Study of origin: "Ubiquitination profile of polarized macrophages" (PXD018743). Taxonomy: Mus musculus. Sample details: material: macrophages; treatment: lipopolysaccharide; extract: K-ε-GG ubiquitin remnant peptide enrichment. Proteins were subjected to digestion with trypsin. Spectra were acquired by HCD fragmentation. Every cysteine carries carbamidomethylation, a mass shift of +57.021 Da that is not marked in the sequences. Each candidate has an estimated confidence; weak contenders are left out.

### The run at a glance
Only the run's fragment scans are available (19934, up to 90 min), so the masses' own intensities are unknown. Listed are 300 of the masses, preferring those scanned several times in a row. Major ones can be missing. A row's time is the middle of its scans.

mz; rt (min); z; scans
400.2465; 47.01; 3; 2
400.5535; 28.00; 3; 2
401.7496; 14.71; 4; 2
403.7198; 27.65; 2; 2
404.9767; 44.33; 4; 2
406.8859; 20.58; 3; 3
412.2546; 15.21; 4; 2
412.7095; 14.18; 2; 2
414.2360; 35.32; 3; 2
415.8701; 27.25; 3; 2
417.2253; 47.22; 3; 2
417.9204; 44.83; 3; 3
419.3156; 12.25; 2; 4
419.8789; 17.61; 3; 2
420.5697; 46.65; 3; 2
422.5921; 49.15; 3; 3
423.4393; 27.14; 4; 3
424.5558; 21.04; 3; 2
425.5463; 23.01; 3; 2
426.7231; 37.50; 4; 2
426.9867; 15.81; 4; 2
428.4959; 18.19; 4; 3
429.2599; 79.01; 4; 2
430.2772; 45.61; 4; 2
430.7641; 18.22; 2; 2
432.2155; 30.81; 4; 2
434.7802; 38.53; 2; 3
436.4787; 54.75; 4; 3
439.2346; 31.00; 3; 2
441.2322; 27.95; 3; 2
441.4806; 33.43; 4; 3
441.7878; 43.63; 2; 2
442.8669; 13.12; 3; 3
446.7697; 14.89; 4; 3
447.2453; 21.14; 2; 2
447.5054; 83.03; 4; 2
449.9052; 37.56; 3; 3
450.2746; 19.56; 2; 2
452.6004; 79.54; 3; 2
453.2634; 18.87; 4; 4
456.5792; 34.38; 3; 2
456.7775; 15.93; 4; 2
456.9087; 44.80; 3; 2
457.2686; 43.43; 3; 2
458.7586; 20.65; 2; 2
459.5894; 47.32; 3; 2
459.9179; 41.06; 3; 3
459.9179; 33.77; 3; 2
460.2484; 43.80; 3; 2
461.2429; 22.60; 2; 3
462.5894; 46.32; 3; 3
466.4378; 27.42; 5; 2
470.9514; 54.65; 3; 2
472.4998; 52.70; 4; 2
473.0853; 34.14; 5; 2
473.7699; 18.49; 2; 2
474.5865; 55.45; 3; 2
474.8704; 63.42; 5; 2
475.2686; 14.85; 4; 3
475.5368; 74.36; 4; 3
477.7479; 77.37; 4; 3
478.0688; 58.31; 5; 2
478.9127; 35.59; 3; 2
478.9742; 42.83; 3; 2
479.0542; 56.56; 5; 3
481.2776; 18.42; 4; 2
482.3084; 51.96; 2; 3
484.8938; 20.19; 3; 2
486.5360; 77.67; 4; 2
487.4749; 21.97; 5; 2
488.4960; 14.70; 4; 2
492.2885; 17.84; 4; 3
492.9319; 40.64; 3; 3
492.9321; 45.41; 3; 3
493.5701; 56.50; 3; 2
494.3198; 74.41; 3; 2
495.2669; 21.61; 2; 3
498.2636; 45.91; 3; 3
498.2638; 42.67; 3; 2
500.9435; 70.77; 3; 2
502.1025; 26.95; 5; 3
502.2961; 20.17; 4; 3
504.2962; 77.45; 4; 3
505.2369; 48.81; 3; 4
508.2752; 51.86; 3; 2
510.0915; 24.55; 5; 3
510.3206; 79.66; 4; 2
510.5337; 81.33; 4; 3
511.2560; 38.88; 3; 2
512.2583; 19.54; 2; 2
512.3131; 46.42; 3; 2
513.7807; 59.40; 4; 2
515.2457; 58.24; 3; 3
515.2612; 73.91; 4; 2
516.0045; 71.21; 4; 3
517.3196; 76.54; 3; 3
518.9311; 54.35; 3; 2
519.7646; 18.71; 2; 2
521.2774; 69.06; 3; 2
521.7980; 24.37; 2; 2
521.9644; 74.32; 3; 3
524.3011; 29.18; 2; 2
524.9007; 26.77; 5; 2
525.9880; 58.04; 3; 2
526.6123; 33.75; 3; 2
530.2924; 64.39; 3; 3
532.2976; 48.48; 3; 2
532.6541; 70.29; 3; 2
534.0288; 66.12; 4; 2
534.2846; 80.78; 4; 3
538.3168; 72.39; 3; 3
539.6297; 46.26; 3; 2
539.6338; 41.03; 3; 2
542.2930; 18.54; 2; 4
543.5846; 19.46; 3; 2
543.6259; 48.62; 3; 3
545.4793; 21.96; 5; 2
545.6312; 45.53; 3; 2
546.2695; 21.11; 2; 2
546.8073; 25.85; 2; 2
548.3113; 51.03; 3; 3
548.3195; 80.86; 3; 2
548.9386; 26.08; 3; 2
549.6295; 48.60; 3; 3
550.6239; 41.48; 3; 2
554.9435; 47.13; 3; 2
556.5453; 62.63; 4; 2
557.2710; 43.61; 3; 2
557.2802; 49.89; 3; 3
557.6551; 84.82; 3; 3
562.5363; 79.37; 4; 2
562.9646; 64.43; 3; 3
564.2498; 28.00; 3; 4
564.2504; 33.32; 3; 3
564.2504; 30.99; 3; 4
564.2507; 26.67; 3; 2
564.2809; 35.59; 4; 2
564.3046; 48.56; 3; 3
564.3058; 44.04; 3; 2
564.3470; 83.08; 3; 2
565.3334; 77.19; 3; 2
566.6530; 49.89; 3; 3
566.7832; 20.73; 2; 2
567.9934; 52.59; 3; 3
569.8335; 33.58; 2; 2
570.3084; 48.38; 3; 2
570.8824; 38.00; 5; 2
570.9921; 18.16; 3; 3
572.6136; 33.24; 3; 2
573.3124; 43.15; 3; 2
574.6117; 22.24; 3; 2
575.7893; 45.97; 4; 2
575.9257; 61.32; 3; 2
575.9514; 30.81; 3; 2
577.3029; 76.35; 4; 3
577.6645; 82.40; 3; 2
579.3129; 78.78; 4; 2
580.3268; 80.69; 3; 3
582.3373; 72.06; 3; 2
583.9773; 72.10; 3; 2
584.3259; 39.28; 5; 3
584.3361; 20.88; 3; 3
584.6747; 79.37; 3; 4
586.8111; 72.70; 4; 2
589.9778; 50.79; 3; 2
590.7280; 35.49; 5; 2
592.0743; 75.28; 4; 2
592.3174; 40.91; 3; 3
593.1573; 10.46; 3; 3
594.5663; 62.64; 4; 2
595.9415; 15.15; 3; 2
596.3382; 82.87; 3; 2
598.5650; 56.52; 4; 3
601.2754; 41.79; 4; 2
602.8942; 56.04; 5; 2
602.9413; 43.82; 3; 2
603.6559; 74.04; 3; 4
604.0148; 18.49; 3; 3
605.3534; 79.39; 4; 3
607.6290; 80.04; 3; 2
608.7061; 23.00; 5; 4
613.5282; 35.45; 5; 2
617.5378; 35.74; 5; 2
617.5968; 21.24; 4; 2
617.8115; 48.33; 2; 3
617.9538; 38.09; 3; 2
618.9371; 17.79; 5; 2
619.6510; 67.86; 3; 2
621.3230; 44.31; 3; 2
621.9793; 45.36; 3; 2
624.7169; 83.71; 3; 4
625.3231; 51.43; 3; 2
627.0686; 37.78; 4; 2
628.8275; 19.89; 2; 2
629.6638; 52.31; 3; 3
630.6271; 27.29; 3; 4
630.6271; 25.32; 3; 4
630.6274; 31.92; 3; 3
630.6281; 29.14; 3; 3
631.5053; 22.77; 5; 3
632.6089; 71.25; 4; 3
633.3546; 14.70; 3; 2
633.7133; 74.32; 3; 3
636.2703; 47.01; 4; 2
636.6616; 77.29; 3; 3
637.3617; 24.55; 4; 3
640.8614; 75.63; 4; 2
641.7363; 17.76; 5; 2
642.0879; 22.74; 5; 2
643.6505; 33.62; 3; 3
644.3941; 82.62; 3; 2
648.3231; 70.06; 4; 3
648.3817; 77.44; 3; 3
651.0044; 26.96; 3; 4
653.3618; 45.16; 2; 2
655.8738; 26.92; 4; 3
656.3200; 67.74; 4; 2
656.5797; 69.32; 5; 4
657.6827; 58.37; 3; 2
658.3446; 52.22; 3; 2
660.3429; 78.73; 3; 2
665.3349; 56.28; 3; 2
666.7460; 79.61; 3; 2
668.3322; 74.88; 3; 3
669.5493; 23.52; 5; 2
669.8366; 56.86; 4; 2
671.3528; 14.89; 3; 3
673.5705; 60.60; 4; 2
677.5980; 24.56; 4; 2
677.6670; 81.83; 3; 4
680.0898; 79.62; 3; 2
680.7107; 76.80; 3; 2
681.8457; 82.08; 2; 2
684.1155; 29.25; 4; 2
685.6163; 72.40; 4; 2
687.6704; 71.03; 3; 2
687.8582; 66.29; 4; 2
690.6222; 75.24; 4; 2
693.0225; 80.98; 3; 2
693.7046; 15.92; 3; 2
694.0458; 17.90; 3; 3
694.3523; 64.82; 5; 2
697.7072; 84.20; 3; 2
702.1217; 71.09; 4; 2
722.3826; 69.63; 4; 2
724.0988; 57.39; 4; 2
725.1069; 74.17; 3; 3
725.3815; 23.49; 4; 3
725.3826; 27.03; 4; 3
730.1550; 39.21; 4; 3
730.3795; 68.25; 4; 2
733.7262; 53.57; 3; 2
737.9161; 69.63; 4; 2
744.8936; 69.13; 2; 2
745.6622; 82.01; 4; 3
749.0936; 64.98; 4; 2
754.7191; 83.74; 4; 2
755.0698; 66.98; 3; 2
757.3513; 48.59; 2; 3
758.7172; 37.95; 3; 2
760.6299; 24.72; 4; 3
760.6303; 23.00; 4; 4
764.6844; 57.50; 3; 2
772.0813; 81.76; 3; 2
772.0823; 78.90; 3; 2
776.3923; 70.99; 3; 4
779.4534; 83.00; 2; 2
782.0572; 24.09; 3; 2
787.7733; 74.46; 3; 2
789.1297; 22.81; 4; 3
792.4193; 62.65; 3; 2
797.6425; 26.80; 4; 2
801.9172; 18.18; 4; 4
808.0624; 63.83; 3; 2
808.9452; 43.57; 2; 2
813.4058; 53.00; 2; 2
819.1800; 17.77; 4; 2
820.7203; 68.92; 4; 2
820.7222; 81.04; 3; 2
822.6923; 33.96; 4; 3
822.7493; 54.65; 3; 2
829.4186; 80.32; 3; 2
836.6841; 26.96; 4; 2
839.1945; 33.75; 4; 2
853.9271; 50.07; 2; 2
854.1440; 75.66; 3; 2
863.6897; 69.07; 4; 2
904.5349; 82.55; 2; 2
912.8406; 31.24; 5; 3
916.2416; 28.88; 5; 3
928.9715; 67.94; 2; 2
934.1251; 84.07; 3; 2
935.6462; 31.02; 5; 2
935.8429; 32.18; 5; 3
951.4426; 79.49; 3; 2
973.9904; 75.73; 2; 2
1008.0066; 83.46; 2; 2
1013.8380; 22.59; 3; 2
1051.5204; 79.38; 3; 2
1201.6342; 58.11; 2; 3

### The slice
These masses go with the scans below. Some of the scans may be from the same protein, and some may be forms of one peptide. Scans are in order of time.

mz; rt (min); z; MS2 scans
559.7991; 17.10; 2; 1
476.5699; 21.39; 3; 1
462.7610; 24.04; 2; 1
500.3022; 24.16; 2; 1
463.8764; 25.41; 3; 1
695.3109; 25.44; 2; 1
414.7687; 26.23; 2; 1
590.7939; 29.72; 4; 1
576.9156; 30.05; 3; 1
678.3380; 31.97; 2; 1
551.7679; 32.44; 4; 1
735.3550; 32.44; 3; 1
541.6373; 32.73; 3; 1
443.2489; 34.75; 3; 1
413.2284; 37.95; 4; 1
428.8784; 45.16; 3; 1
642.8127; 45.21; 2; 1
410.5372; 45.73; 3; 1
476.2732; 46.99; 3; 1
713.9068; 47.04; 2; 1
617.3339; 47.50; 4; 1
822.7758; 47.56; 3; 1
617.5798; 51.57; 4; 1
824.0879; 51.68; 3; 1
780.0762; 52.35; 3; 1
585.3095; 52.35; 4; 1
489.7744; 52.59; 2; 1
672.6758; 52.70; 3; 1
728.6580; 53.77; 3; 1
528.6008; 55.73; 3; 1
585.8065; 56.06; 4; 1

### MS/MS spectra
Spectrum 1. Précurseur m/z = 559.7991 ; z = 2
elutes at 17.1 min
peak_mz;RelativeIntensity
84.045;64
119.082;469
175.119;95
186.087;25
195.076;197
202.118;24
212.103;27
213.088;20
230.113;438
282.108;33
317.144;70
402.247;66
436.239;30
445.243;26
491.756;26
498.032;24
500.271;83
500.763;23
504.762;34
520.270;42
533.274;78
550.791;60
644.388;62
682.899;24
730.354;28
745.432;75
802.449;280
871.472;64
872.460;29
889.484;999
What each peak is:
- y1 +R, 175.12
- y3 +NL, 402.25
- y4 +K[+114.0429], 644.39
- y5 +T, 745.43
- y6 +G, 802.45
- y7 +S, 889.48
- y7++, 445.24
- b2 +TQ, 230.11
- b3 +S, 317.14
- y7-H2O, 871.47
- y7-NH3, 872.46
- y7-H2O++, 436.24
- y8-H2O++, 500.27
- y8-NH3++, 500.76
- b2-H2O, 212.10
- b2-NH3, 213.09
- a2, 202.12
- parent-H2O++, 550.79
- imm(Q-NH3), 84.05
Candidates: {"TQSGTK[+114.0429]NLR": 0.99}
Source protein: Suppressor of cytokine signaling 3 (Socs3, O35718)

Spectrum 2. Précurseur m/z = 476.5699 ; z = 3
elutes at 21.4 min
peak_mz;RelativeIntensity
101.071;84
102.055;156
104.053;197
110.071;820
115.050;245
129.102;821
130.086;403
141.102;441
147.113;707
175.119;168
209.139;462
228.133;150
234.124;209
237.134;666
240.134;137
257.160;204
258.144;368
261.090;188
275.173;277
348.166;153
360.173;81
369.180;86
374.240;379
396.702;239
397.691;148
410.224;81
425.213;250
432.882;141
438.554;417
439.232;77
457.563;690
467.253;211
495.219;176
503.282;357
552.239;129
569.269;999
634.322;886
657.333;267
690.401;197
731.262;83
What each peak is:
- y1 +K, 147.11
- y2 +Q, 275.17
- y3 +V, 374.24
- y4 +E, 503.28
- y5 +M, 634.32
- b2 +HV, 237.13
- b4 +EE, 495.22
- b5 +G, 552.24
- b6++ +K[+114.0429], 397.69
- y1-H2O, 129.10
- y1-NH3, 130.09
- y2-H2O, 257.16
- y2-NH3, 258.14
- b3-H2O, 348.17
- a2, 209.14
- internal VQ, 228.13
- internal ME, 261.09
- imm(Q), 101.07
- imm(E), 102.06
- imm(M), 104.05
- imm(H), 110.07
Candidates: {"HVEEGK[+114.0429]MEVQK": 0.99}
Source protein: Sorting nexin-18 (Snx18, Q91ZR2)

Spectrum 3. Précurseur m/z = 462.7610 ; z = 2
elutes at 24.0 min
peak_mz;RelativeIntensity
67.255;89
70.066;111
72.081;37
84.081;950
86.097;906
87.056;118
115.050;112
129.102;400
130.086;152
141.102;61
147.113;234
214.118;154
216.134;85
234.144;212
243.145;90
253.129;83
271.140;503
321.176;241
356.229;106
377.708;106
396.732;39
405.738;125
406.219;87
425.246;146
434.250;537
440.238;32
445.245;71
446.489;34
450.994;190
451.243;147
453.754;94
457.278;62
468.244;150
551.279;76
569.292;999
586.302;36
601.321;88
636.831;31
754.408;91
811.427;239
What each peak is:
- y1 +K, 147.11
- y2 +S, 234.14
- y3 +S, 321.18
- y4 +F, 468.24
- y5 +T, 569.29
- y6 +K[+114.0429], 811.43
- y6++, 406.22
- b2 +LK[+114.0429], 356.23
- b3 +T, 457.28
- y1-H2O, 129.10
- y1-NH3, 130.09
- y2-H2O, 216.13
- y5-H2O, 551.28
- parent-H2O++, 453.75
- imm(K-NH3), 84.08
- imm(L/I), 86.10
Candidates: {"LK[+114.0429]TFSSK": 0.99}
Source protein: Suppressor of cytokine signaling 3 (Socs3, O35718)

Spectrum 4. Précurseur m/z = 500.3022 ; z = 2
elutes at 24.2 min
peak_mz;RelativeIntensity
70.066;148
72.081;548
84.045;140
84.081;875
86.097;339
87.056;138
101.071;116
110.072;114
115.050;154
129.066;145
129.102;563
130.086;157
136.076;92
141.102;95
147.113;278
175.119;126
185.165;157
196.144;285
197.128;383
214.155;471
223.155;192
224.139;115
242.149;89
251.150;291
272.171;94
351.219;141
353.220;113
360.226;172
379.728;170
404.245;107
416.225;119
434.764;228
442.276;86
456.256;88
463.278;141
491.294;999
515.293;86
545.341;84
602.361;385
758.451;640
What each peak is:
- y1 +K, 147.11
- y3 +NV, 360.23
- y4 +K[+114.0429], 602.36
- y5++ +V, 351.22
- y6 +G, 758.45
- y6++, 379.73
- b2 +QI, 242.15
- y1-H2O, 129.10
- y1-NH3, 130.09
- b2-H2O, 224.14
- a1, 101.07
- a2, 214.16
- parent-H2O++, 491.29
- internal VK[+114.0429]N, 456.26
- imm(V), 72.08
- imm(Q-NH3), 84.05
- imm(K-NH3), 84.08
- imm(L/I), 86.10
- imm(N), 87.06
Candidates: {"QIGVK[+114.0429]NVK": 0.99}
Source protein: Outer mitochondrial transmembrane helix translocase (Atad1, Q9D5T0)

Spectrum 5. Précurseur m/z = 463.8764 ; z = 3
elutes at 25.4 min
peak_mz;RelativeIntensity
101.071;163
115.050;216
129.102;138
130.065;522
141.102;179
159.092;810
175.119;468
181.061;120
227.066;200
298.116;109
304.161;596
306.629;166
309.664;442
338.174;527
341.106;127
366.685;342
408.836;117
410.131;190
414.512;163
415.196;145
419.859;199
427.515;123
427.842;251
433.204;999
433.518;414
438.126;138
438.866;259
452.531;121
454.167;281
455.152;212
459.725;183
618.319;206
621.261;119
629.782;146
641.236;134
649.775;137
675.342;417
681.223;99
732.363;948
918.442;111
What each peak is:
- y1 +R, 175.12
- y2 +E, 304.16
- y3 +E, 433.20
- y4 +K[+114.0429], 675.34
- y4++, 338.17
- y5 +G, 732.36
- y5++, 366.69
- y6 +W, 918.44
- y6++, 459.73
- y3-H2O, 415.20
- b2-NH3, 227.07
- b3-NH3, 341.11
- b4-H2O, 454.17
- b4-NH3, 455.15
- b5-NH3, 641.24
- a1, 101.07
- imm(W), 159.09
Candidates: {"QDNNWGK[+114.0429]EER": 0.99}
Source protein: Galectin-3 (Lgals3, P16110)

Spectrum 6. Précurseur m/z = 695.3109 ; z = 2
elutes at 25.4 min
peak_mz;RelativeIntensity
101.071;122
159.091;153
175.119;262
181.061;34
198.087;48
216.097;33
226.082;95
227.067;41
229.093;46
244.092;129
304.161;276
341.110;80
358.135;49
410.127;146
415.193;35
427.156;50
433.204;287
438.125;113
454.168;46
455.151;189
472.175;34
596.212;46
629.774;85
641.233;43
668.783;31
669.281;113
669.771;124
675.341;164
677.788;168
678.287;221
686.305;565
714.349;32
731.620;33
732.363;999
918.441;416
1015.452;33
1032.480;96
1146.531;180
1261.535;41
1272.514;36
Same neutral mass as scan 5, in a different charge state and at about the same time. Shared peaks include that scan's y1, y2, y3, y4, y5 and y6.
What each peak is:
- y1 +R, 175.12
- y2 +E, 304.16
- y3 +E, 433.20
- y4 +K[+114.0429], 675.34
- y5 +G, 732.36
- y6 +W, 918.44
- y7 +N, 1032.48
- y8 +N, 1146.53
- b2 +QD, 244.09
- b3 +N, 358.14
- b4 +N, 472.18
- y3-H2O, 415.19
- y5-H2O, 714.35
- y7-NH3, 1015.45
- b2-H2O, 226.08
- b2-NH3, 227.07
- b3-NH3, 341.11
- b4-H2O, 454.17
- b4-NH3, 455.15
- b5-NH3, 641.23
- a1, 101.07
- a2, 216.10
- parent-H2O++, 686.31
- internal NN, 229.09
- imm(W), 159.09
Candidates: {"QDNNWGK[+114.0429]EER": 0.99}
Source protein: Galectin-3 (Lgals3, P16110)

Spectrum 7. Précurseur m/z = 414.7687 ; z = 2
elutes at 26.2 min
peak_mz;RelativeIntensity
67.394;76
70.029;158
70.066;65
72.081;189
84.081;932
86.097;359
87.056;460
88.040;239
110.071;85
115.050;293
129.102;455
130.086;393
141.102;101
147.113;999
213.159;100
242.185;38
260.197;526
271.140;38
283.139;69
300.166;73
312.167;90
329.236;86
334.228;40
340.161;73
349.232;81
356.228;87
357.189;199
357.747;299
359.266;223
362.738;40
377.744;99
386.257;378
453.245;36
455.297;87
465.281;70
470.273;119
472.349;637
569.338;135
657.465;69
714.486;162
What each peak is:
- y1 +K, 147.11
- y2 +I, 260.20
- y3 +V, 359.27
- y4 +L, 472.35
- y5 +K[+114.0429], 714.49
- y5++, 357.75
- y6++ +G, 386.26
- b2 +GG, 115.05
- b3 +K[+114.0429], 357.19
- b4 +L, 470.27
- b5 +V, 569.34
- y1-H2O, 129.10
- y1-NH3, 130.09
- y2-H2O, 242.19
- y5-NH3++, 349.23
- y6-NH3++, 377.74
- b3-NH3, 340.16
- b4-NH3, 453.25
- a2, 87.06
- internal LV, 213.16
- internal GK[+114.0429], 300.17
- internal K[+114.0429]L, 356.23
- internal K[+114.0429]LV, 455.30
- imm(V), 72.08
- imm(K-NH3), 84.08
- imm(L/I), 86.10
Candidates: {"GGK[+114.0429]LVIK": 0.99}
Source protein: Cell migration-inducing and hyaluronan-binding protein (Cemip, Q8BI06)

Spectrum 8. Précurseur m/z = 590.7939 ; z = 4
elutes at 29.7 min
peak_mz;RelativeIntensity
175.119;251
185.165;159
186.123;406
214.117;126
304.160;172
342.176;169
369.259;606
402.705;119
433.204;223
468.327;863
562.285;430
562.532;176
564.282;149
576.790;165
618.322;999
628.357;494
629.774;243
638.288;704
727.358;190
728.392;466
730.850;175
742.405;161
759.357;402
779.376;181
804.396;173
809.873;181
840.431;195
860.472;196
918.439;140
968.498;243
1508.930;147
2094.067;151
Against scan 5, the neutral mass is about 970.54 Da heavier. Recurring here: scan 5's y1, y2 and y3.
What each peak is:
- y1 +R, 175.12
- y2 +E, 304.16
- y3 +E, 433.20
- y5 +GK, 618.32
- y6 +W, 804.40
- y6++, 402.71
- y7 +N, 918.44
- y10++ +QDN, 638.29
- y11++ +K[+114.0429], 759.36
- y12++ +T, 809.87
- b3 +RVI, 369.26
- b4 +V, 468.33
- b5 +C, 628.36
- b6 +N, 742.41
- y10-NH3++, 629.77
- internal GK, 186.12
Candidates: {"RVIVCNTK[+114.0429]QDNNWGKEER": 0.99}
Source protein: Galectin-3 (Lgals3, P16110)

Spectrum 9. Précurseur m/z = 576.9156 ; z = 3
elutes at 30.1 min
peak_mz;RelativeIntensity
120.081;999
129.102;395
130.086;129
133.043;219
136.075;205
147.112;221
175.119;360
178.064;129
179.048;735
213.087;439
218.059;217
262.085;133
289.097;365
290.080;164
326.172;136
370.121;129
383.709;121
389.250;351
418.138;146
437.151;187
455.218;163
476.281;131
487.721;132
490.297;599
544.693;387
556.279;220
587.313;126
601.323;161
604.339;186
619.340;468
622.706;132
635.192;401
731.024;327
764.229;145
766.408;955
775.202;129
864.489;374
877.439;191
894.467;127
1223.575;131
What each peak is:
- y1 +K, 147.11
- y2 +K[+114.0429], 389.25
- y3 +T, 490.30
- y4 +E, 619.34
- y5 +F, 766.41
- y5++, 383.71
- y6 +Q, 894.47
- y9 +EEA, 1223.58
- b2 +GC, 218.06
- b5 +CQE, 635.19
- b6 +E, 764.23
- y1-H2O, 129.10
- y1-NH3, 130.09
- y4-H2O, 601.32
- y6-NH3, 877.44
- internal CQ, 289.10
- internal CQE, 418.14
- imm(F), 120.08
- imm(C(cam)), 133.04
Candidates: {"GCCQEEAQFETK[+114.0429]K": 0.99}
Source protein: Selenoprotein F (Selenof, Q9ERR7)

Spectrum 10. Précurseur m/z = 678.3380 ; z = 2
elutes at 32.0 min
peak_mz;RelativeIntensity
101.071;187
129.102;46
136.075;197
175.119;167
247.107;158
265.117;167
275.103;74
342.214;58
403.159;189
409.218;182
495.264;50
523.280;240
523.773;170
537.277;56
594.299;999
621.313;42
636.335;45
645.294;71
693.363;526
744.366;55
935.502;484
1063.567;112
What each peak is:
- y1 +R, 175.12
- y3 +SF, 409.22
- y4 +Q, 537.28
- y5 +G, 594.30
- y6 +V, 693.36
- y7 +K[+114.0429], 935.50
- y8 +Q, 1063.57
- y8-H2O++, 523.28
- y8-NH3++, 523.77
- b2-H2O, 275.10
- b3-H2O, 403.16
- b4-H2O, 645.29
- b5-H2O, 744.37
- a2, 265.12
- internal K[+114.0429]V, 342.21
- imm(Q), 101.07
- imm(Y), 136.08
Candidates: {"EYQK[+114.0429]VGQSFR": 0.99}
Source protein: Sorting nexin-18 (Snx18, Q91ZR2)

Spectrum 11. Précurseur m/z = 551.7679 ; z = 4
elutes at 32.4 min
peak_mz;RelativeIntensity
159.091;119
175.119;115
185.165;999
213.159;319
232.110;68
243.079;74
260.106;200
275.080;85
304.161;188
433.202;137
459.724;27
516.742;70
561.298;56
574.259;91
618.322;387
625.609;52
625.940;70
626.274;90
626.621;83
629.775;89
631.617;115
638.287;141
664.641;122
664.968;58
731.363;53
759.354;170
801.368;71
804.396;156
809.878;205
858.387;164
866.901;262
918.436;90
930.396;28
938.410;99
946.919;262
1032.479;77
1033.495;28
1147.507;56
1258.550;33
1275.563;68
Compared with scan 8, this peptide measures about 156.10 Da lighter. The peaks in common include that scan's y2, y3, y5, y6, y7, y10++, y11++ and y12++. Shifted by that mass: scan 8's b3 to 213.16 (b2 here).
What each peak is:
- y1 +R, 175.12
- y2 +E, 304.16
- y3 +E, 433.20
- y4 +K, 561.30
- y5 +G, 618.32
- y6 +W, 804.40
- y7 +N, 918.44
- y7++, 459.72
- y8 +N, 1032.48
- y8++, 516.74
- y9 +D, 1147.51
- y9++, 574.26
- y10 +Q, 1275.56
- y10++, 638.29
- y11++ +K[+114.0429], 759.35
- y12++ +T, 809.88
- y13++ +N, 866.90
- y14++ +C, 946.92
- y14+++, 631.62
- y15+++ +V, 664.64
- b2 +VI, 213.16
- y10-NH3, 1258.55
- y10-NH3++, 629.78
- y12-NH3++, 801.37
- y13-NH3++, 858.39
- y14-NH3++, 938.41
- a2, 185.17
- internal VC-CO, 232.11
- internal VC, 260.11
- internal CN, 275.08
- imm(W), 159.09
Candidates: {"VIVCNTK[+114.0429]QDNNWGKEER": 0.99}
Source protein: Galectin-3 (Lgals3, P16110)

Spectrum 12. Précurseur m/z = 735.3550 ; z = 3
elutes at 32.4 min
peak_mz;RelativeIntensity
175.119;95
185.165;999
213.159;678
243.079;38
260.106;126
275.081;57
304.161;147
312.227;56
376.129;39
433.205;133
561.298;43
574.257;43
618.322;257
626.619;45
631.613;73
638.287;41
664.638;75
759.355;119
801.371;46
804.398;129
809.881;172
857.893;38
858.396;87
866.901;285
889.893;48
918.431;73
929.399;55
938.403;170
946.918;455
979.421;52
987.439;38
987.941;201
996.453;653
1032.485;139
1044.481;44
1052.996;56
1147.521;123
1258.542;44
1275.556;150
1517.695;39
The same neutral mass as scan 11, at another charge and at about the same time. Shared peaks include that scan's y10, y10++, y11++, y12++, y13++, y14++, y14+++ and y15+++.
What each peak is:
- y1 +R, 175.12
- y2 +E, 304.16
- y3 +E, 433.21
- y4 +K, 561.30
- y5 +G, 618.32
- y6 +W, 804.40
- y7 +N, 918.43
- y8 +N, 1032.49
- y9 +D, 1147.52
- y9++, 574.26
- y10 +Q, 1275.56
- y10++, 638.29
- y11 +K[+114.0429], 1517.70
- y11++, 759.36
- y12++ +T, 809.88
- y13++ +N, 866.90
- y14++ +C, 946.92
- y14+++, 631.61
- y15++ +V, 996.45
- y15+++, 664.64
- y16++ +I, 1053.00
- b2 +VI, 213.16
- b3 +V, 312.23
- y10-NH3, 1258.54
- y12-NH3++, 801.37
- y13-H2O++, 857.89
- y13-NH3++, 858.40
- y14-NH3++, 938.40
- y15-H2O++, 987.44
- y15-NH3++, 987.94
- y16-NH3++, 1044.48
- a2, 185.17
- internal VC, 260.11
- internal CN, 275.08
- internal CNT, 376.13
Candidates: {"VIVCNTK[+114.0429]QDNNWGKEER": 0.99}
Source protein: Galectin-3 (Lgals3, P16110)

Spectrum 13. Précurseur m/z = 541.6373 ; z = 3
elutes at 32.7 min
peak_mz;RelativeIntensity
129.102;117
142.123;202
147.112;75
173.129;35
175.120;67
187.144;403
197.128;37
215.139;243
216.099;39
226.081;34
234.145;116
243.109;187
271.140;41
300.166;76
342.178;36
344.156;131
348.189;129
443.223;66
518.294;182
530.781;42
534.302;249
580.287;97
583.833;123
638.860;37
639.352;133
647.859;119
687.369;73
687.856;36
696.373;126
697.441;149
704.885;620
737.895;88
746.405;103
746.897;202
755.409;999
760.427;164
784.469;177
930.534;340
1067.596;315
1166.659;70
What each peak is:
- y1 +K, 147.11
- y2 +S, 234.15
- y3 +N, 348.19
- y5 +GL, 518.29
- y6 +K[+114.0429], 760.43
- y8 +GL, 930.53
- y9 +H, 1067.60
- y9++, 534.30
- y10 +V, 1166.66
- y10++, 583.83
- y11++ +Q, 647.86
- y12++ +N, 704.89
- y13++ +T, 755.41
- b2 +IT, 215.14
- y1-H2O, 129.10
- y11-H2O++, 638.86
- y11-NH3++, 639.35
- y12-NH3++, 696.37
- y13-H2O++, 746.41
- y13-NH3++, 746.90
- b2-H2O, 197.13
- a2, 187.14
- internal TN, 216.10
- internal NQ, 243.11
- internal K[+114.0429]G, 300.17
- internal NQV, 342.18
- internal TNQ, 344.16
- internal TNQV, 443.22
Candidates: {"ITNQVHGLK[+114.0429]GLNSK": 0.99}
Source protein: 26S proteasome non-ATPase regulatory subunit 7 (Psmd7, P26516)

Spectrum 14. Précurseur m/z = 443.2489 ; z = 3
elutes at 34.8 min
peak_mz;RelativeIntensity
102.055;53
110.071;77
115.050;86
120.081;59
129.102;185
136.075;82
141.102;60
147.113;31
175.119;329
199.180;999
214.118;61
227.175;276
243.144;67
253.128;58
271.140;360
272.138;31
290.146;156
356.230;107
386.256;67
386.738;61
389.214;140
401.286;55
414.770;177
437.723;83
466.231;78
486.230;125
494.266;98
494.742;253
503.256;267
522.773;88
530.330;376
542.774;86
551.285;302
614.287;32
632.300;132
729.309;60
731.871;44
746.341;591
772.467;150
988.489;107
What each peak is:
- y1 +R, 175.12
- y2 +D, 290.15
- y3 +V, 389.21
- y4 +N, 503.26
- y5 +E, 632.30
- y6 +N, 746.34
- y7 +K[+114.0429], 988.49
- y7++, 494.74
- y8++ +L, 551.29
- b2 +LI, 227.18
- y2-H2O, 272.14
- y4-NH3, 486.23
- y5-H2O, 614.29
- y6-NH3, 729.31
- y8-NH3++, 542.77
- a2, 199.18
- internal NV, 214.12
- internal LK[+114.0429], 356.23
- imm(E), 102.06
Candidates: {"LILK[+114.0429]NENVDR": 0.99}
Source protein: Outer mitochondrial transmembrane helix translocase (Atad1, Q9D5T0)

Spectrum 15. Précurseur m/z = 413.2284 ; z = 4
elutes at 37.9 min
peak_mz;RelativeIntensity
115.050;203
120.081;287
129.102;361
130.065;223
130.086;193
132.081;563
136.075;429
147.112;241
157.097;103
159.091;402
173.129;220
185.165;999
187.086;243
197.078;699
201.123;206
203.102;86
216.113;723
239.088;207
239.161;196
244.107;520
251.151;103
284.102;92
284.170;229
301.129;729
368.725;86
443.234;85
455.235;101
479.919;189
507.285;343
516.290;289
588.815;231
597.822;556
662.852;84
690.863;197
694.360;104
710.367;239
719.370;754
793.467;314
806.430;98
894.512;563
What each peak is:
- y1 +K, 147.11
- y2 +H, 284.17
- y5++ +PK[+114.0429]L, 368.73
- y6 +G, 793.47
- y7 +T, 894.51
- y8++ +H, 516.29
- y9++ +Y, 597.82
- y10++ +W, 690.86
- y11++ +G, 719.37
- y11+++, 479.92
- y1-H2O, 129.10
- y1-NH3, 130.09
- y8-H2O++, 507.29
- y9-H2O++, 588.82
- y11-H2O++, 710.37
- a2, 185.17
- internal VG, 157.10
- internal GW-CO, 216.11
- internal GW, 244.11
- internal LH, 251.15
- internal YH, 301.13
- imm(Y), 136.08
- imm(W), 159.09
Candidates: {"IVGWYHTGPK[+114.0429]LHK": 0.99}
Source protein: 26S proteasome non-ATPase regulatory subunit 7 (Psmd7, P26516)

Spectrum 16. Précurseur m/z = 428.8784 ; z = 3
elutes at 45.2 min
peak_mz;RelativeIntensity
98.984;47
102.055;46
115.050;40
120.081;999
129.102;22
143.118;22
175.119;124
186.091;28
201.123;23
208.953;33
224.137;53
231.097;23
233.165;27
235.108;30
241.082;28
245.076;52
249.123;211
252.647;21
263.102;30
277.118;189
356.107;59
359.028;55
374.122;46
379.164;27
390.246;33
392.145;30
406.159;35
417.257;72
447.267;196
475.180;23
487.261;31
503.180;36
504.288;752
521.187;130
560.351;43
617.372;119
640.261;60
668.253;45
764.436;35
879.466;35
What each peak is:
- y1 +R, 175.12
- y2 +K[+114.0429], 417.26
- y3 +S, 504.29
- y3++, 252.65
- y4 +I, 617.37
- y5 +F, 764.44
- y6 +D, 879.47
- b2 +FE, 277.12
- b3 +E, 406.16
- b4 +D, 521.19
- b5 +F, 668.25
- y3-NH3, 487.26
- b4-H2O, 503.18
- a2, 249.12
- a5, 640.26
- internal IS, 201.12
- internal DF-CO, 235.11
- internal ED, 245.08
- internal DF, 263.10
- internal EDF, 392.15
- imm(E), 102.06
- imm(F), 120.08
Candidates: {"FEEDFISK[+114.0429]R": 0.99}
Source protein: Sorting nexin-18 (Snx18, Q91ZR2)

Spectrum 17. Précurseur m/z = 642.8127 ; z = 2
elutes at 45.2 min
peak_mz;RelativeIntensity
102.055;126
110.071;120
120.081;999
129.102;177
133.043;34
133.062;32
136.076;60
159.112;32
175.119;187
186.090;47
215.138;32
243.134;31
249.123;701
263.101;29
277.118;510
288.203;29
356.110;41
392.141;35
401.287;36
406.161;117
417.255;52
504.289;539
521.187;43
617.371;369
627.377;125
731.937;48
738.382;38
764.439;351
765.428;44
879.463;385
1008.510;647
Same neutral mass as scan 16, in a different charge state and at about the same time. The peaks in common include that scan's b3, b4, y1, y2, y3, y4, y5 and y6.
What each peak is:
- y1 +R, 175.12
- y2 +K[+114.0429], 417.26
- y3 +S, 504.29
- y4 +I, 617.37
- y5 +F, 764.44
- y6 +D, 879.46
- y7 +E, 1008.51
- b2 +FE, 277.12
- b3 +E, 406.16
- b4 +D, 521.19
- a2, 249.12
- internal DF, 263.10
- imm(E), 102.06
- imm(F), 120.08
Candidates: {"FEEDFISK[+114.0429]R": 0.99}
Source protein: Sorting nexin-18 (Snx18, Q91ZR2)

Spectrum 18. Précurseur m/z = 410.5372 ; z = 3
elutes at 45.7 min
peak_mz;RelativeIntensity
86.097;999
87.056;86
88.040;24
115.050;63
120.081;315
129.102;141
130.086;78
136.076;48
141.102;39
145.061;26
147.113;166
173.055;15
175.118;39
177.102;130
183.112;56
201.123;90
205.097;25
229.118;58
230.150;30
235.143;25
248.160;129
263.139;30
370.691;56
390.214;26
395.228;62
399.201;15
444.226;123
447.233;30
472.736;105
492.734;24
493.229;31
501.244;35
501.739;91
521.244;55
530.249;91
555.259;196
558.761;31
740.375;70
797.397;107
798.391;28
What each peak is:
- y1 +K, 147.11
- y2 +T, 248.16
- y3 +F, 395.23
- y4 +C, 555.26
- y5 +K[+114.0429], 797.40
- y5++, 399.20
- y6++ +F, 472.74
- y7++ +G, 501.24
- y8++ +D, 558.76
- b2 +ID, 229.12
- y1-H2O, 129.10
- y1-NH3, 130.09
- y2-H2O, 230.15
- y7-NH3++, 492.73
- a2, 201.12
- internal DG-CO, 145.06
- internal DG, 173.06
- internal GF-CO, 177.10
- internal GF, 205.10
- internal FK[+114.0429], 390.21
- internal GFK[+114.0429], 447.23
- imm(L/I), 86.10
- imm(D), 88.04
- imm(F), 120.08
Candidates: {"IDGFK[+114.0429]CFTK": 0.99}
Source protein: Sorting nexin-18 (Snx18, Q91ZR2)

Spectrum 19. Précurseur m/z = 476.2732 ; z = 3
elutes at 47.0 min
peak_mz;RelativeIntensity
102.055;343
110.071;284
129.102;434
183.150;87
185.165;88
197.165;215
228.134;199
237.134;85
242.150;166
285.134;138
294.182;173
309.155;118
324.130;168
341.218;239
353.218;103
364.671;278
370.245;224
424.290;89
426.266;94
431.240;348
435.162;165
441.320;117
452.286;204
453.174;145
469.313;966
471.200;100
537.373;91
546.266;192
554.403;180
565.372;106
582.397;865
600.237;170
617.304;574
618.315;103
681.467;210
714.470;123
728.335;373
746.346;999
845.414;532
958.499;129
What each peak is:
- b3 +LKQ, 370.25
- b4 +V, 469.31
- b5 +I, 582.40
- y1-H2O, 129.10
- b3-NH3, 353.22
- b4-NH3, 452.29
- b5-NH3, 565.37
- a4, 441.32
- a5, 554.40
- internal QVI, 341.22
- imm(E), 102.06
Candidates: {"LKQVIPLTEEEK": 0.50, "other": 0.50}
Source protein: Acyl-coenzyme A thioesterase 11 (Acot11, Q8VHQ9), if the peptide is right

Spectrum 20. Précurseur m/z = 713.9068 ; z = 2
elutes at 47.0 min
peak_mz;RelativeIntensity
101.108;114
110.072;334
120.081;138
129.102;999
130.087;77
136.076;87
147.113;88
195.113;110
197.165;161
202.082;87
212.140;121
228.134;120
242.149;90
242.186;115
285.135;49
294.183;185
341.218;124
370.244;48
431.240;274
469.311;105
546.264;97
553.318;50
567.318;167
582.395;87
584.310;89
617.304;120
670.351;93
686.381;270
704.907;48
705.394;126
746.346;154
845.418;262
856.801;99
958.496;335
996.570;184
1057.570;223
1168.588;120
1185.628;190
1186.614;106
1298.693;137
What each peak is:
- y1 +K, 147.11
- y2 +F, 294.18
- y3 +H, 431.24
- y4 +D, 546.26
- y5 +A, 617.30
- y6 +E, 746.35
- y7 +V, 845.42
- y8 +L, 958.50
- y9 +V, 1057.57
- y10 +Q, 1185.63
- y11 +I, 1298.69
- b2 +KI, 242.19
- b3 +Q, 370.24
- b4 +V, 469.31
- b5 +L, 582.40
- b9, 996.57
- b10++ +H, 567.32
- y1-H2O, 129.10
- y1-NH3, 130.09
- y10-NH3, 1168.59
- y10-H2O++, 584.31
- a1, 101.11
- parent-H2O++, 704.91
- parent-NH3++, 705.39
- internal QV, 228.13
- internal IQ, 242.15
- internal HF, 285.14
- internal IQV, 341.22
- imm(H), 110.07
- imm(F), 120.08
Candidates: {"KIQVLVEADHFK": 0.99}
Source protein: Galectin-3 (Lgals3, P16110)

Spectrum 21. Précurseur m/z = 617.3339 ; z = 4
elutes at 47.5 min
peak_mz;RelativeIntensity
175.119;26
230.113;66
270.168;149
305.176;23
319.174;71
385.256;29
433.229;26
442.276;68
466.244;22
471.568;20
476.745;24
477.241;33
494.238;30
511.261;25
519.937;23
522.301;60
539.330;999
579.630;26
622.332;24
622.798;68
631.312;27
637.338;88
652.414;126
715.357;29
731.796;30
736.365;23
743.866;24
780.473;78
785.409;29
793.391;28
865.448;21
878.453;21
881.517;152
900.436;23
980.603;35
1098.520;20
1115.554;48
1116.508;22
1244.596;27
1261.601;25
What each peak is:
- y1 +R, 175.12
- y3 +PI, 385.26
- y4 +G, 442.28
- y5 +P, 539.33
- y5++, 270.17
- y6 +L, 652.41
- y7 +Q, 780.47
- y8 +T, 881.52
- b6, 637.34
- b6++, 319.17
- b8 +LD, 865.45
- b8++, 433.23
- b9++ +S, 476.75
- b10 +Y, 1115.55
- b11 +E, 1244.60
- b11++, 622.80
- b12++ +K[+114.0429], 743.87
- y5-NH3, 522.30
- b10-NH3, 1098.52
- internal TQ, 230.11
Candidates: {"KTVNGHLDSYEK[+114.0429]VTQLPGPIR": 0.99}
Source protein: Suppressor of cytokine signaling 3 (Socs3, O35718)

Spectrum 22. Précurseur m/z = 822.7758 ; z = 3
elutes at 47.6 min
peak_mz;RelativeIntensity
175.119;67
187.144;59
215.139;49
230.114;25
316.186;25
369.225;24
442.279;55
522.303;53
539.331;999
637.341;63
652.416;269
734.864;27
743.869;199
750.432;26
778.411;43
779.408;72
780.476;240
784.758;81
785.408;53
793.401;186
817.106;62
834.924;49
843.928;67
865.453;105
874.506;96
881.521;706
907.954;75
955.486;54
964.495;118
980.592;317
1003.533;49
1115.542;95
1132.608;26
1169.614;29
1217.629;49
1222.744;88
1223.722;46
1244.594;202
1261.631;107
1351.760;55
Same neutral mass as scan 21, in a different charge state and at about the same time. Shared peaks include that scan's b11, b12++, y1, y4, y5, y6, y7 and y8.
What each peak is:
- y1 +R, 175.12
- y4 +GPI, 442.28
- y5 +P, 539.33
- y6 +L, 652.42
- y7 +Q, 780.48
- y8 +T, 881.52
- y9 +V, 980.59
- y10 +K[+114.0429], 1222.74
- y11 +E, 1351.76
- y20++, 1169.61
- b6, 637.34
- b7 +L, 750.43
- b8 +D, 865.45
- b10 +SY, 1115.54
- b11 +E, 1244.59
- b12++ +K[+114.0429], 743.87
- b13++ +V, 793.40
- b14++ +T, 843.93
- b15++ +Q, 907.95
- b16++ +L, 964.50
- y5-NH3, 522.30
- y17-H2O++, 1003.53
- b12-H2O++, 734.86
- b14-H2O++, 834.92
- b16-H2O++, 955.49
- parent-NH3+++, 817.11
- internal TQ, 230.11
Candidates: {"KTVNGHLDSYEK[+114.0429]VTQLPGPIR": 0.99}
Source protein: Suppressor of cytokine signaling 3 (Socs3, O35718)

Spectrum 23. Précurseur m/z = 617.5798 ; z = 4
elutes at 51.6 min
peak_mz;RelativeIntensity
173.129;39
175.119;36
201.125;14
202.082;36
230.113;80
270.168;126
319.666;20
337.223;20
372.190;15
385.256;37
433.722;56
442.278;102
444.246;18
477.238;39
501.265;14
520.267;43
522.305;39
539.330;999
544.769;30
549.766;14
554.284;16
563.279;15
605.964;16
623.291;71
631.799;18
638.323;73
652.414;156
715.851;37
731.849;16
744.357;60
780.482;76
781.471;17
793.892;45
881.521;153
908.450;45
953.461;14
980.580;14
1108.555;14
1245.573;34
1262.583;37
Compared with scan 21, the neutral mass is about 0.98 Da heavier. Recurring here: scan 21's y1, y3, y4, y5, y5++, y6, y7 and y8. Shifted by that mass, divided by the ion's charge: that scan's b12++ to 744.36.
What each peak is:
- y1 +R, 175.12
- y3 +PI, 385.26
- y4 +G, 442.28
- y5 +P, 539.33
- y5++, 270.17
- y6 +L, 652.41
- y7 +Q, 780.48
- y8 +T, 881.52
- y9 +V, 980.58
- b12++, 744.36
- b13++ +V, 793.89
- b14+++ +T, 563.28
- b15++ +Q, 908.45
- b15+++, 605.96
- y5-NH3, 522.31
- internal TV-CO, 173.13
- internal TV, 201.13
- internal TQ, 230.11
Candidates: {"K[+114.0429]TVN[+0.9840]GHLDSYEKVTQLPGPIR": 0.90}
Source protein: Suppressor of cytokine signaling 3 (Socs3, O35718)

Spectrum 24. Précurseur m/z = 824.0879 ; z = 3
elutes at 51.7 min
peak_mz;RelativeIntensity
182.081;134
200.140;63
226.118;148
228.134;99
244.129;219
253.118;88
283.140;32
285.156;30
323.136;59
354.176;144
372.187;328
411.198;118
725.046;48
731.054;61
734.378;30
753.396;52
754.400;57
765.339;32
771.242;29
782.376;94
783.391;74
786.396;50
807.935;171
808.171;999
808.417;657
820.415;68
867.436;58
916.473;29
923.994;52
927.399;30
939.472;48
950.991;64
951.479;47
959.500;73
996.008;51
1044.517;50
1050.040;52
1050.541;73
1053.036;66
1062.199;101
What each peak is: nothing assigned
Candidates: not identified

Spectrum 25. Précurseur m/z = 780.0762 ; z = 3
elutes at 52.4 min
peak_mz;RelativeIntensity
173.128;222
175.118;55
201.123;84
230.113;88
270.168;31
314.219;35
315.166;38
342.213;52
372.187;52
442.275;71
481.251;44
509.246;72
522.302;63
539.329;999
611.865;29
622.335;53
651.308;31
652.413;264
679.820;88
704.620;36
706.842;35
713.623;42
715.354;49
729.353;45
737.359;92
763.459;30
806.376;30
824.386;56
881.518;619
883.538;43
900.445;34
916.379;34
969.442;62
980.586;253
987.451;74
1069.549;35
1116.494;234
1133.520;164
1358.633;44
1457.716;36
Relative to scan 22, this peptide measures about 128.10 Da lighter. The peaks in common include that scan's y1, y4, y5, y6, y8 and y9. Shifted by that mass: scan 22's b6 to 509.25 (b5 here), b7 to 622.34 (b6 here), b8 to 737.36 (b7 here), b10 to 987.45 (b9 here), b11 to 1116.49 (b10 here).
What each peak is:
- y1 +R, 175.12
- y4 +GPI, 442.28
- y5 +P, 539.33
- y5++, 270.17
- y6 +L, 652.41
- y8 +TQ, 881.52
- y9 +V, 980.59
- y10++ +K[+114.0429], 611.87
- y18++, 1069.55
- b2 +TV, 201.12
- b3 +N, 315.17
- b4 +G, 372.19
- b5 +H, 509.25
- b6 +L, 622.34
- b7 +D, 737.36
- b8 +S, 824.39
- b9 +Y, 987.45
- b10 +E, 1116.49
- b11 +K[+114.0429], 1358.63
- b11++, 679.82
- b12++ +V, 729.35
- b15++ +TQL, 900.45
- y5-NH3, 522.30
- b8-H2O, 806.38
- b9-H2O, 969.44
- a2, 173.13
- a5, 481.25
- internal TQ, 230.11
- internal K[+114.0429]V-CO, 314.22
- internal K[+114.0429]V, 342.21
Candidates: {"TVNGHLDSYEK[+114.0429]VTQLPGPIR": 0.99}
Source protein: Suppressor of cytokine signaling 3 (Socs3, O35718)

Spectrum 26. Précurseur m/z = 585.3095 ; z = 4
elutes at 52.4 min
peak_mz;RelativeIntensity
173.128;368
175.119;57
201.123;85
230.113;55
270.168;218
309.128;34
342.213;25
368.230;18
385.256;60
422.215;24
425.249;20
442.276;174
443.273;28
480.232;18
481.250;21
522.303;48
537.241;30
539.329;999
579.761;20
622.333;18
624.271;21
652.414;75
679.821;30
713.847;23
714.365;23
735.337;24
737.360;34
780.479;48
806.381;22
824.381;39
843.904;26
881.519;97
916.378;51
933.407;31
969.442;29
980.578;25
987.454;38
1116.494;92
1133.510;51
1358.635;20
Same neutral mass as scan 25, at another charge and at about the same time. Recurring here: that scan's b11++, y1, y4, y5, y5++, y6, y8 and y9.
What each peak is:
- y1 +R, 175.12
- y3 +PI, 385.26
- y4 +G, 442.28
- y5 +P, 539.33
- y5++, 270.17
- y6 +L, 652.41
- y7 +Q, 780.48
- y8 +T, 881.52
- y9 +V, 980.58
- b2 +TV, 201.12
- b6, 622.33
- b7 +D, 737.36
- b8 +S, 824.38
- b9 +Y, 987.45
- b10 +E, 1116.49
- b11 +K[+114.0429], 1358.64
- b11++, 679.82
- b14++ +VTQ, 843.90
- y3-NH3, 368.23
- y4-NH3, 425.25
- y5-NH3, 522.30
- b8-H2O, 806.38
- b9-H2O, 969.44
- a2, 173.13
- internal TQ, 230.11
- internal NGH, 309.13
- internal K[+114.0429]V, 342.21
- internal NGHL, 422.22
Candidates: {"TVNGHLDSYEK[+114.0429]VTQLPGPIR": 0.99}
Source protein: Suppressor of cytokine signaling 3 (Socs3, O35718)

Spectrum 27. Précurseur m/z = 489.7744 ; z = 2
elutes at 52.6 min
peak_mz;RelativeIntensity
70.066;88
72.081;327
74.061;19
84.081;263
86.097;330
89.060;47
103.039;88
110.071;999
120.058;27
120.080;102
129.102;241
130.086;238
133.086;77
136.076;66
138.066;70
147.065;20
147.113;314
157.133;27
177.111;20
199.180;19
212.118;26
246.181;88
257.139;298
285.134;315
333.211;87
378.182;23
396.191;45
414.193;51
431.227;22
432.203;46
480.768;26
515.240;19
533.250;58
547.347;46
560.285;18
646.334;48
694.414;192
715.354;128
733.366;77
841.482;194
What each peak is:
- y1 +K, 147.11
- y2 +V, 246.18
- y3 +S, 333.21
- y5 +TL, 547.35
- y6 +F, 694.41
- y7 +F, 841.48
- b2 +HF, 285.13
- b3 +F, 432.20
- b4 +T, 533.25
- b5 +L, 646.33
- b6 +S, 733.37
- y1-H2O, 129.10
- y1-NH3, 130.09
- b3-H2O, 414.19
- b4-H2O, 515.24
- b6-H2O, 715.35
- a2, 257.14
- parent-H2O++, 480.77
- internal FFT-H2O, 378.18
- internal FFT, 396.19
- imm(V), 72.08
- imm(T), 74.06
- imm(K-NH3), 84.08
- imm(L/I), 86.10
- imm(H), 110.07
- imm(F), 120.08
Candidates: {"HFFTLSVK": 0.99}
Source protein: Suppressor of cytokine signaling 3 (Socs3, O35718)

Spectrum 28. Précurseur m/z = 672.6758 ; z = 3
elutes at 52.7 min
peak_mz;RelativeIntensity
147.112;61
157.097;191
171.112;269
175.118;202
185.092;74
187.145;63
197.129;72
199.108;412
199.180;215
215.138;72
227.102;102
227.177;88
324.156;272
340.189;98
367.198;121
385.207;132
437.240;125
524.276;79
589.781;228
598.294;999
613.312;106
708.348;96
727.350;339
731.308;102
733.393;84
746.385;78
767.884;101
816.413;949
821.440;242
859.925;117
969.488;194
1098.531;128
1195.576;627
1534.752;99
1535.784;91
What each peak is:
- y1 +R, 175.12
- y4 +FQY, 613.31
- y5 +N, 727.35
- y6 +K[+114.0429], 969.49
- y7 +E, 1098.53
- y8 +P, 1195.58
- y8++, 598.29
- y11 +PEL, 1534.75
- y11++, 767.88
- y12++ +P, 816.41
- y13++ +S, 859.93
- b2 +TP, 199.11
- b4 +VS, 385.21
- b7 +PPE, 708.35
- b8 +L, 821.44
- y8-NH3++, 589.78
- b4-H2O, 367.20
- a2, 171.11
- internal SP-CO, 157.10
- internal SP, 185.09
- internal PV, 197.13
- internal PE, 227.10
- internal PPE, 324.16
- internal PEL, 340.19
- internal PPEL, 437.24
Candidates: {"TPVSPPELPEK[+114.0429]NFQYR": 0.99}
Source protein: EEF1A lysine methyltransferase 4 (Eef1akmt4, P0DPE0) (or a close relative)

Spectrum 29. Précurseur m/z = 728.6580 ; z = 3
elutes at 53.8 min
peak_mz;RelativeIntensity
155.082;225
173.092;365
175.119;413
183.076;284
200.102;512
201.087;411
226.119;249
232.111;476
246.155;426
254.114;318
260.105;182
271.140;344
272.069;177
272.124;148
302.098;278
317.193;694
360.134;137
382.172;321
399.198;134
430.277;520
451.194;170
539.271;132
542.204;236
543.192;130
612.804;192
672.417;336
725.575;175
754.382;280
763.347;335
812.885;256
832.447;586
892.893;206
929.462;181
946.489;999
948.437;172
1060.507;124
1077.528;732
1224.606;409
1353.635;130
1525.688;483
What each peak is:
- y1 +R, 175.12
- y2 +A, 246.16
- y3 +A, 317.19
- y4 +L, 430.28
- y5 +K[+114.0429], 672.42
- y6 +C, 832.45
- y7 +N, 946.49
- y8 +M, 1077.53
- y8++, 539.27
- y9 +F, 1224.61
- y9++, 612.80
- y10 +E, 1353.64
- y12 +GD, 1525.69
- y12++, 763.35
- y13++ +V, 812.89
- y14++ +C, 892.89
- b2 +EA, 201.09
- b3 +A, 272.12
- y7-NH3, 929.46
- y8-NH3, 1060.51
- b2-H2O, 183.08
- b3-H2O, 254.11
- b4-H2O, 382.17
- b5-H2O, 542.20
- b5-NH3, 543.19
- a2, 173.09
- internal AQ, 200.10
- internal CV-CO, 232.11
- internal CV, 260.11
- internal AAQ, 271.14
- internal GDE, 302.10
- internal AQC, 360.13
Candidates: {"EAAQCVGDEFMNCK[+114.0429]LAAR": 0.99}
Source protein: Sorting nexin-8 (Snx8, Q8CFD4)

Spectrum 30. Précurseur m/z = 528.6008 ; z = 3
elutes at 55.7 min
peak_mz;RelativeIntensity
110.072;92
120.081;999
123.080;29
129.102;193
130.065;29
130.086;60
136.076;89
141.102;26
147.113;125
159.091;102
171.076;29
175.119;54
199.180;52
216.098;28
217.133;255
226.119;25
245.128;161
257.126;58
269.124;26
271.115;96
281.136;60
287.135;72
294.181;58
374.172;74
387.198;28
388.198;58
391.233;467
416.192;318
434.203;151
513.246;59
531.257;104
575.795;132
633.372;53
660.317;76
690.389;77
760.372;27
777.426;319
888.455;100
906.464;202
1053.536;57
What each peak is:
- y1 +K, 147.11
- y2 +F, 294.18
- y3 +P, 391.23
- y4 +K[+114.0429], 633.37
- y5 +G, 690.39
- y6 +S, 777.43
- y7 +E, 906.46
- y8 +F, 1053.54
- y9++ +P, 575.80
- b2 +QS, 216.10
- b3 +A, 287.14
- b4 +F, 434.20
- b5 +P, 531.26
- y1-H2O, 129.10
- y1-NH3, 130.09
- y7-H2O, 888.46
- b3-H2O, 269.12
- b4-H2O, 416.19
- b5-H2O, 513.25
- b6-H2O, 660.32
- internal FP-CO, 217.13
- internal FP, 245.13
- internal PFE, 374.17
- internal SGK[+114.0429], 387.20
- imm(F), 120.08
Candidates: {"QSAFPFESGK[+114.0429]PFK": 0.99}
Source protein: Galectin-3 (Lgals3, P16110)

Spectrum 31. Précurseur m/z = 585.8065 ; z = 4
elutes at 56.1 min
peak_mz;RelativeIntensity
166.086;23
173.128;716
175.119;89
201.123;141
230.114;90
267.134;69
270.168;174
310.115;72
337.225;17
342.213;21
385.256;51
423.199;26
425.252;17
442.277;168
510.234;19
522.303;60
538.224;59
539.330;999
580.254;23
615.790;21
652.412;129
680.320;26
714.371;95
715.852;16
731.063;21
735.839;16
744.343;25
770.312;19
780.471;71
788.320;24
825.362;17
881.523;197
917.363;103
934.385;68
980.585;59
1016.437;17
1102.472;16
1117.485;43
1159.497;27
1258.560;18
What each peak is:
- y1 +R, 175.12
- y3 +PI, 385.26
- y4 +G, 442.28
- y5 +P, 539.33
- y5++, 270.17
- y6 +L, 652.41
- y7 +Q, 780.47
- y8 +T, 881.52
- y9 +V, 980.59
- b2 +TV, 201.12
- b5 +N[+0.9840]GH, 510.23
- b8 +LDS, 825.36
- b10 +YE, 1117.49
- b11++ +K[+114.0429], 680.32
- y4-NH3, 425.25
- y5-NH3, 522.30
- a2, 173.13
- internal TQ, 230.11
- internal N[+0.9840]GH, 310.12
- internal K[+114.0429]V, 342.21
- internal N[+0.9840]GHL, 423.20
Candidates: {"TVN[+0.9840]GHLDSYEK[+114.0429]VTQLPGPIR isolated at M+1": 0.90}
Source protein: Suppressor of cytokine signaling 3 (Socs3, O35718)

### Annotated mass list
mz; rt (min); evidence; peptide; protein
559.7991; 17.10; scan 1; TQSGTK[+114.0429]NLR; Socs3
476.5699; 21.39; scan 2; HVEEGK[+114.0429]MEVQK; Snx18
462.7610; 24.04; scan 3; LK[+114.0429]TFSSK; Socs3
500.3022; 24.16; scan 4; QIGVK[+114.0429]NVK; Atad1
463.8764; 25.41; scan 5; QDNNWGK[+114.0429]EER; Lgals3
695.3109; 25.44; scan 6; QDNNWGK[+114.0429]EER; Lgals3
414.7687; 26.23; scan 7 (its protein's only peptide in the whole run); GGK[+114.0429]LVIK; Cemip (rests on one peptide)
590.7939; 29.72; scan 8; RVIVCNTK[+114.0429]QDNNWGKEER; Lgals3
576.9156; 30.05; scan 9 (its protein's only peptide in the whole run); GCCQEEAQFETK[+114.0429]K; Selenof (rests on one peptide)
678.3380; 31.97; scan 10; EYQK[+114.0429]VGQSFR; Snx18
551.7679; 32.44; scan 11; VIVCNTK[+114.0429]QDNNWGKEER; Lgals3
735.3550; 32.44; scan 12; VIVCNTK[+114.0429]QDNNWGKEER; Lgals3
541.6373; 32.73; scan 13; ITNQVHGLK[+114.0429]GLNSK; Psmd7
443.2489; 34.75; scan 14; LILK[+114.0429]NENVDR; Atad1
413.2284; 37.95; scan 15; IVGWYHTGPK[+114.0429]LHK; Psmd7
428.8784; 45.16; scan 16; FEEDFISK[+114.0429]R; Snx18
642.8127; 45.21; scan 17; FEEDFISK[+114.0429]R; Snx18
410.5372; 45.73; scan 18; IDGFK[+114.0429]CFTK; Snx18
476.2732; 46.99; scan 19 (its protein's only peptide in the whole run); LKQVIPLTEEEK (uncertain); Acot11, if the peptide is right (rests on one peptide)
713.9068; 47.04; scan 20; KIQVLVEADHFK; Lgals3
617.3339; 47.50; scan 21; KTVNGHLDSYEK[+114.0429]VTQLPGPIR; Socs3
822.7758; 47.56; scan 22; KTVNGHLDSYEK[+114.0429]VTQLPGPIR; Socs3
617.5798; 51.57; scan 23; K[+114.0429]TVN[+0.9840]GHLDSYEKVTQLPGPIR; Socs3
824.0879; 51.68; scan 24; unknown; -
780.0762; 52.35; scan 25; TVNGHLDSYEK[+114.0429]VTQLPGPIR; Socs3
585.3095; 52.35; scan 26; TVNGHLDSYEK[+114.0429]VTQLPGPIR; Socs3
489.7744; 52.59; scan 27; HFFTLSVK; Socs3
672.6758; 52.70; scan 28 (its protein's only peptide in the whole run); TPVSPPELPEK[+114.0429]NFQYR; Eef1akmt4 (or a close relative) (rests on one peptide)
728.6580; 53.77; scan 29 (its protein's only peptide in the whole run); EAAQCVGDEFMNCK[+114.0429]LAAR; Snx8 (rests on one peptide)
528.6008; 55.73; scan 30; QSAFPFESGK[+114.0429]PFK; Lgals3
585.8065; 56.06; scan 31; TVN[+0.9840]GHLDSYEK[+114.0429]VTQLPGPIR isolated at M+1; Socs3

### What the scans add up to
- Scans 1, 3, 21, 22, 23, 25, 26, 27 and 31: 5 peptides of Suppressor of cytokine signaling 3 (Socs3, O35718). These scans cover residues 22-28, 78-94 and 195-215 of its 225 residues.
- Scans 2, 10, 16, 17 and 18: 4 peptides of Sorting nexin-18 (Snx18, Q91ZR2). These scans cover residues 334-342, 418-426, 453-462 and 542-552 of its 614 residues.
- Scans 4 and 14: 2 peptides of Outer mitochondrial transmembrane helix translocase (Atad1, Q9D5T0). These scans cover residues 61-68 and 271-280 of its 361 residues.
- Scans 5, 6, 8, 11, 12, 20 and 30: 5 peptides of Galectin-3 (Lgals3, P16110). These scans cover residues 183-224 of its 264 residues.
- Scans 13 and 15: 2 peptides of 26S proteasome non-ATPase regulatory subunit 7 (Psmd7, P26516). These scans cover residues 91-103 and 191-204 of its 321 residues.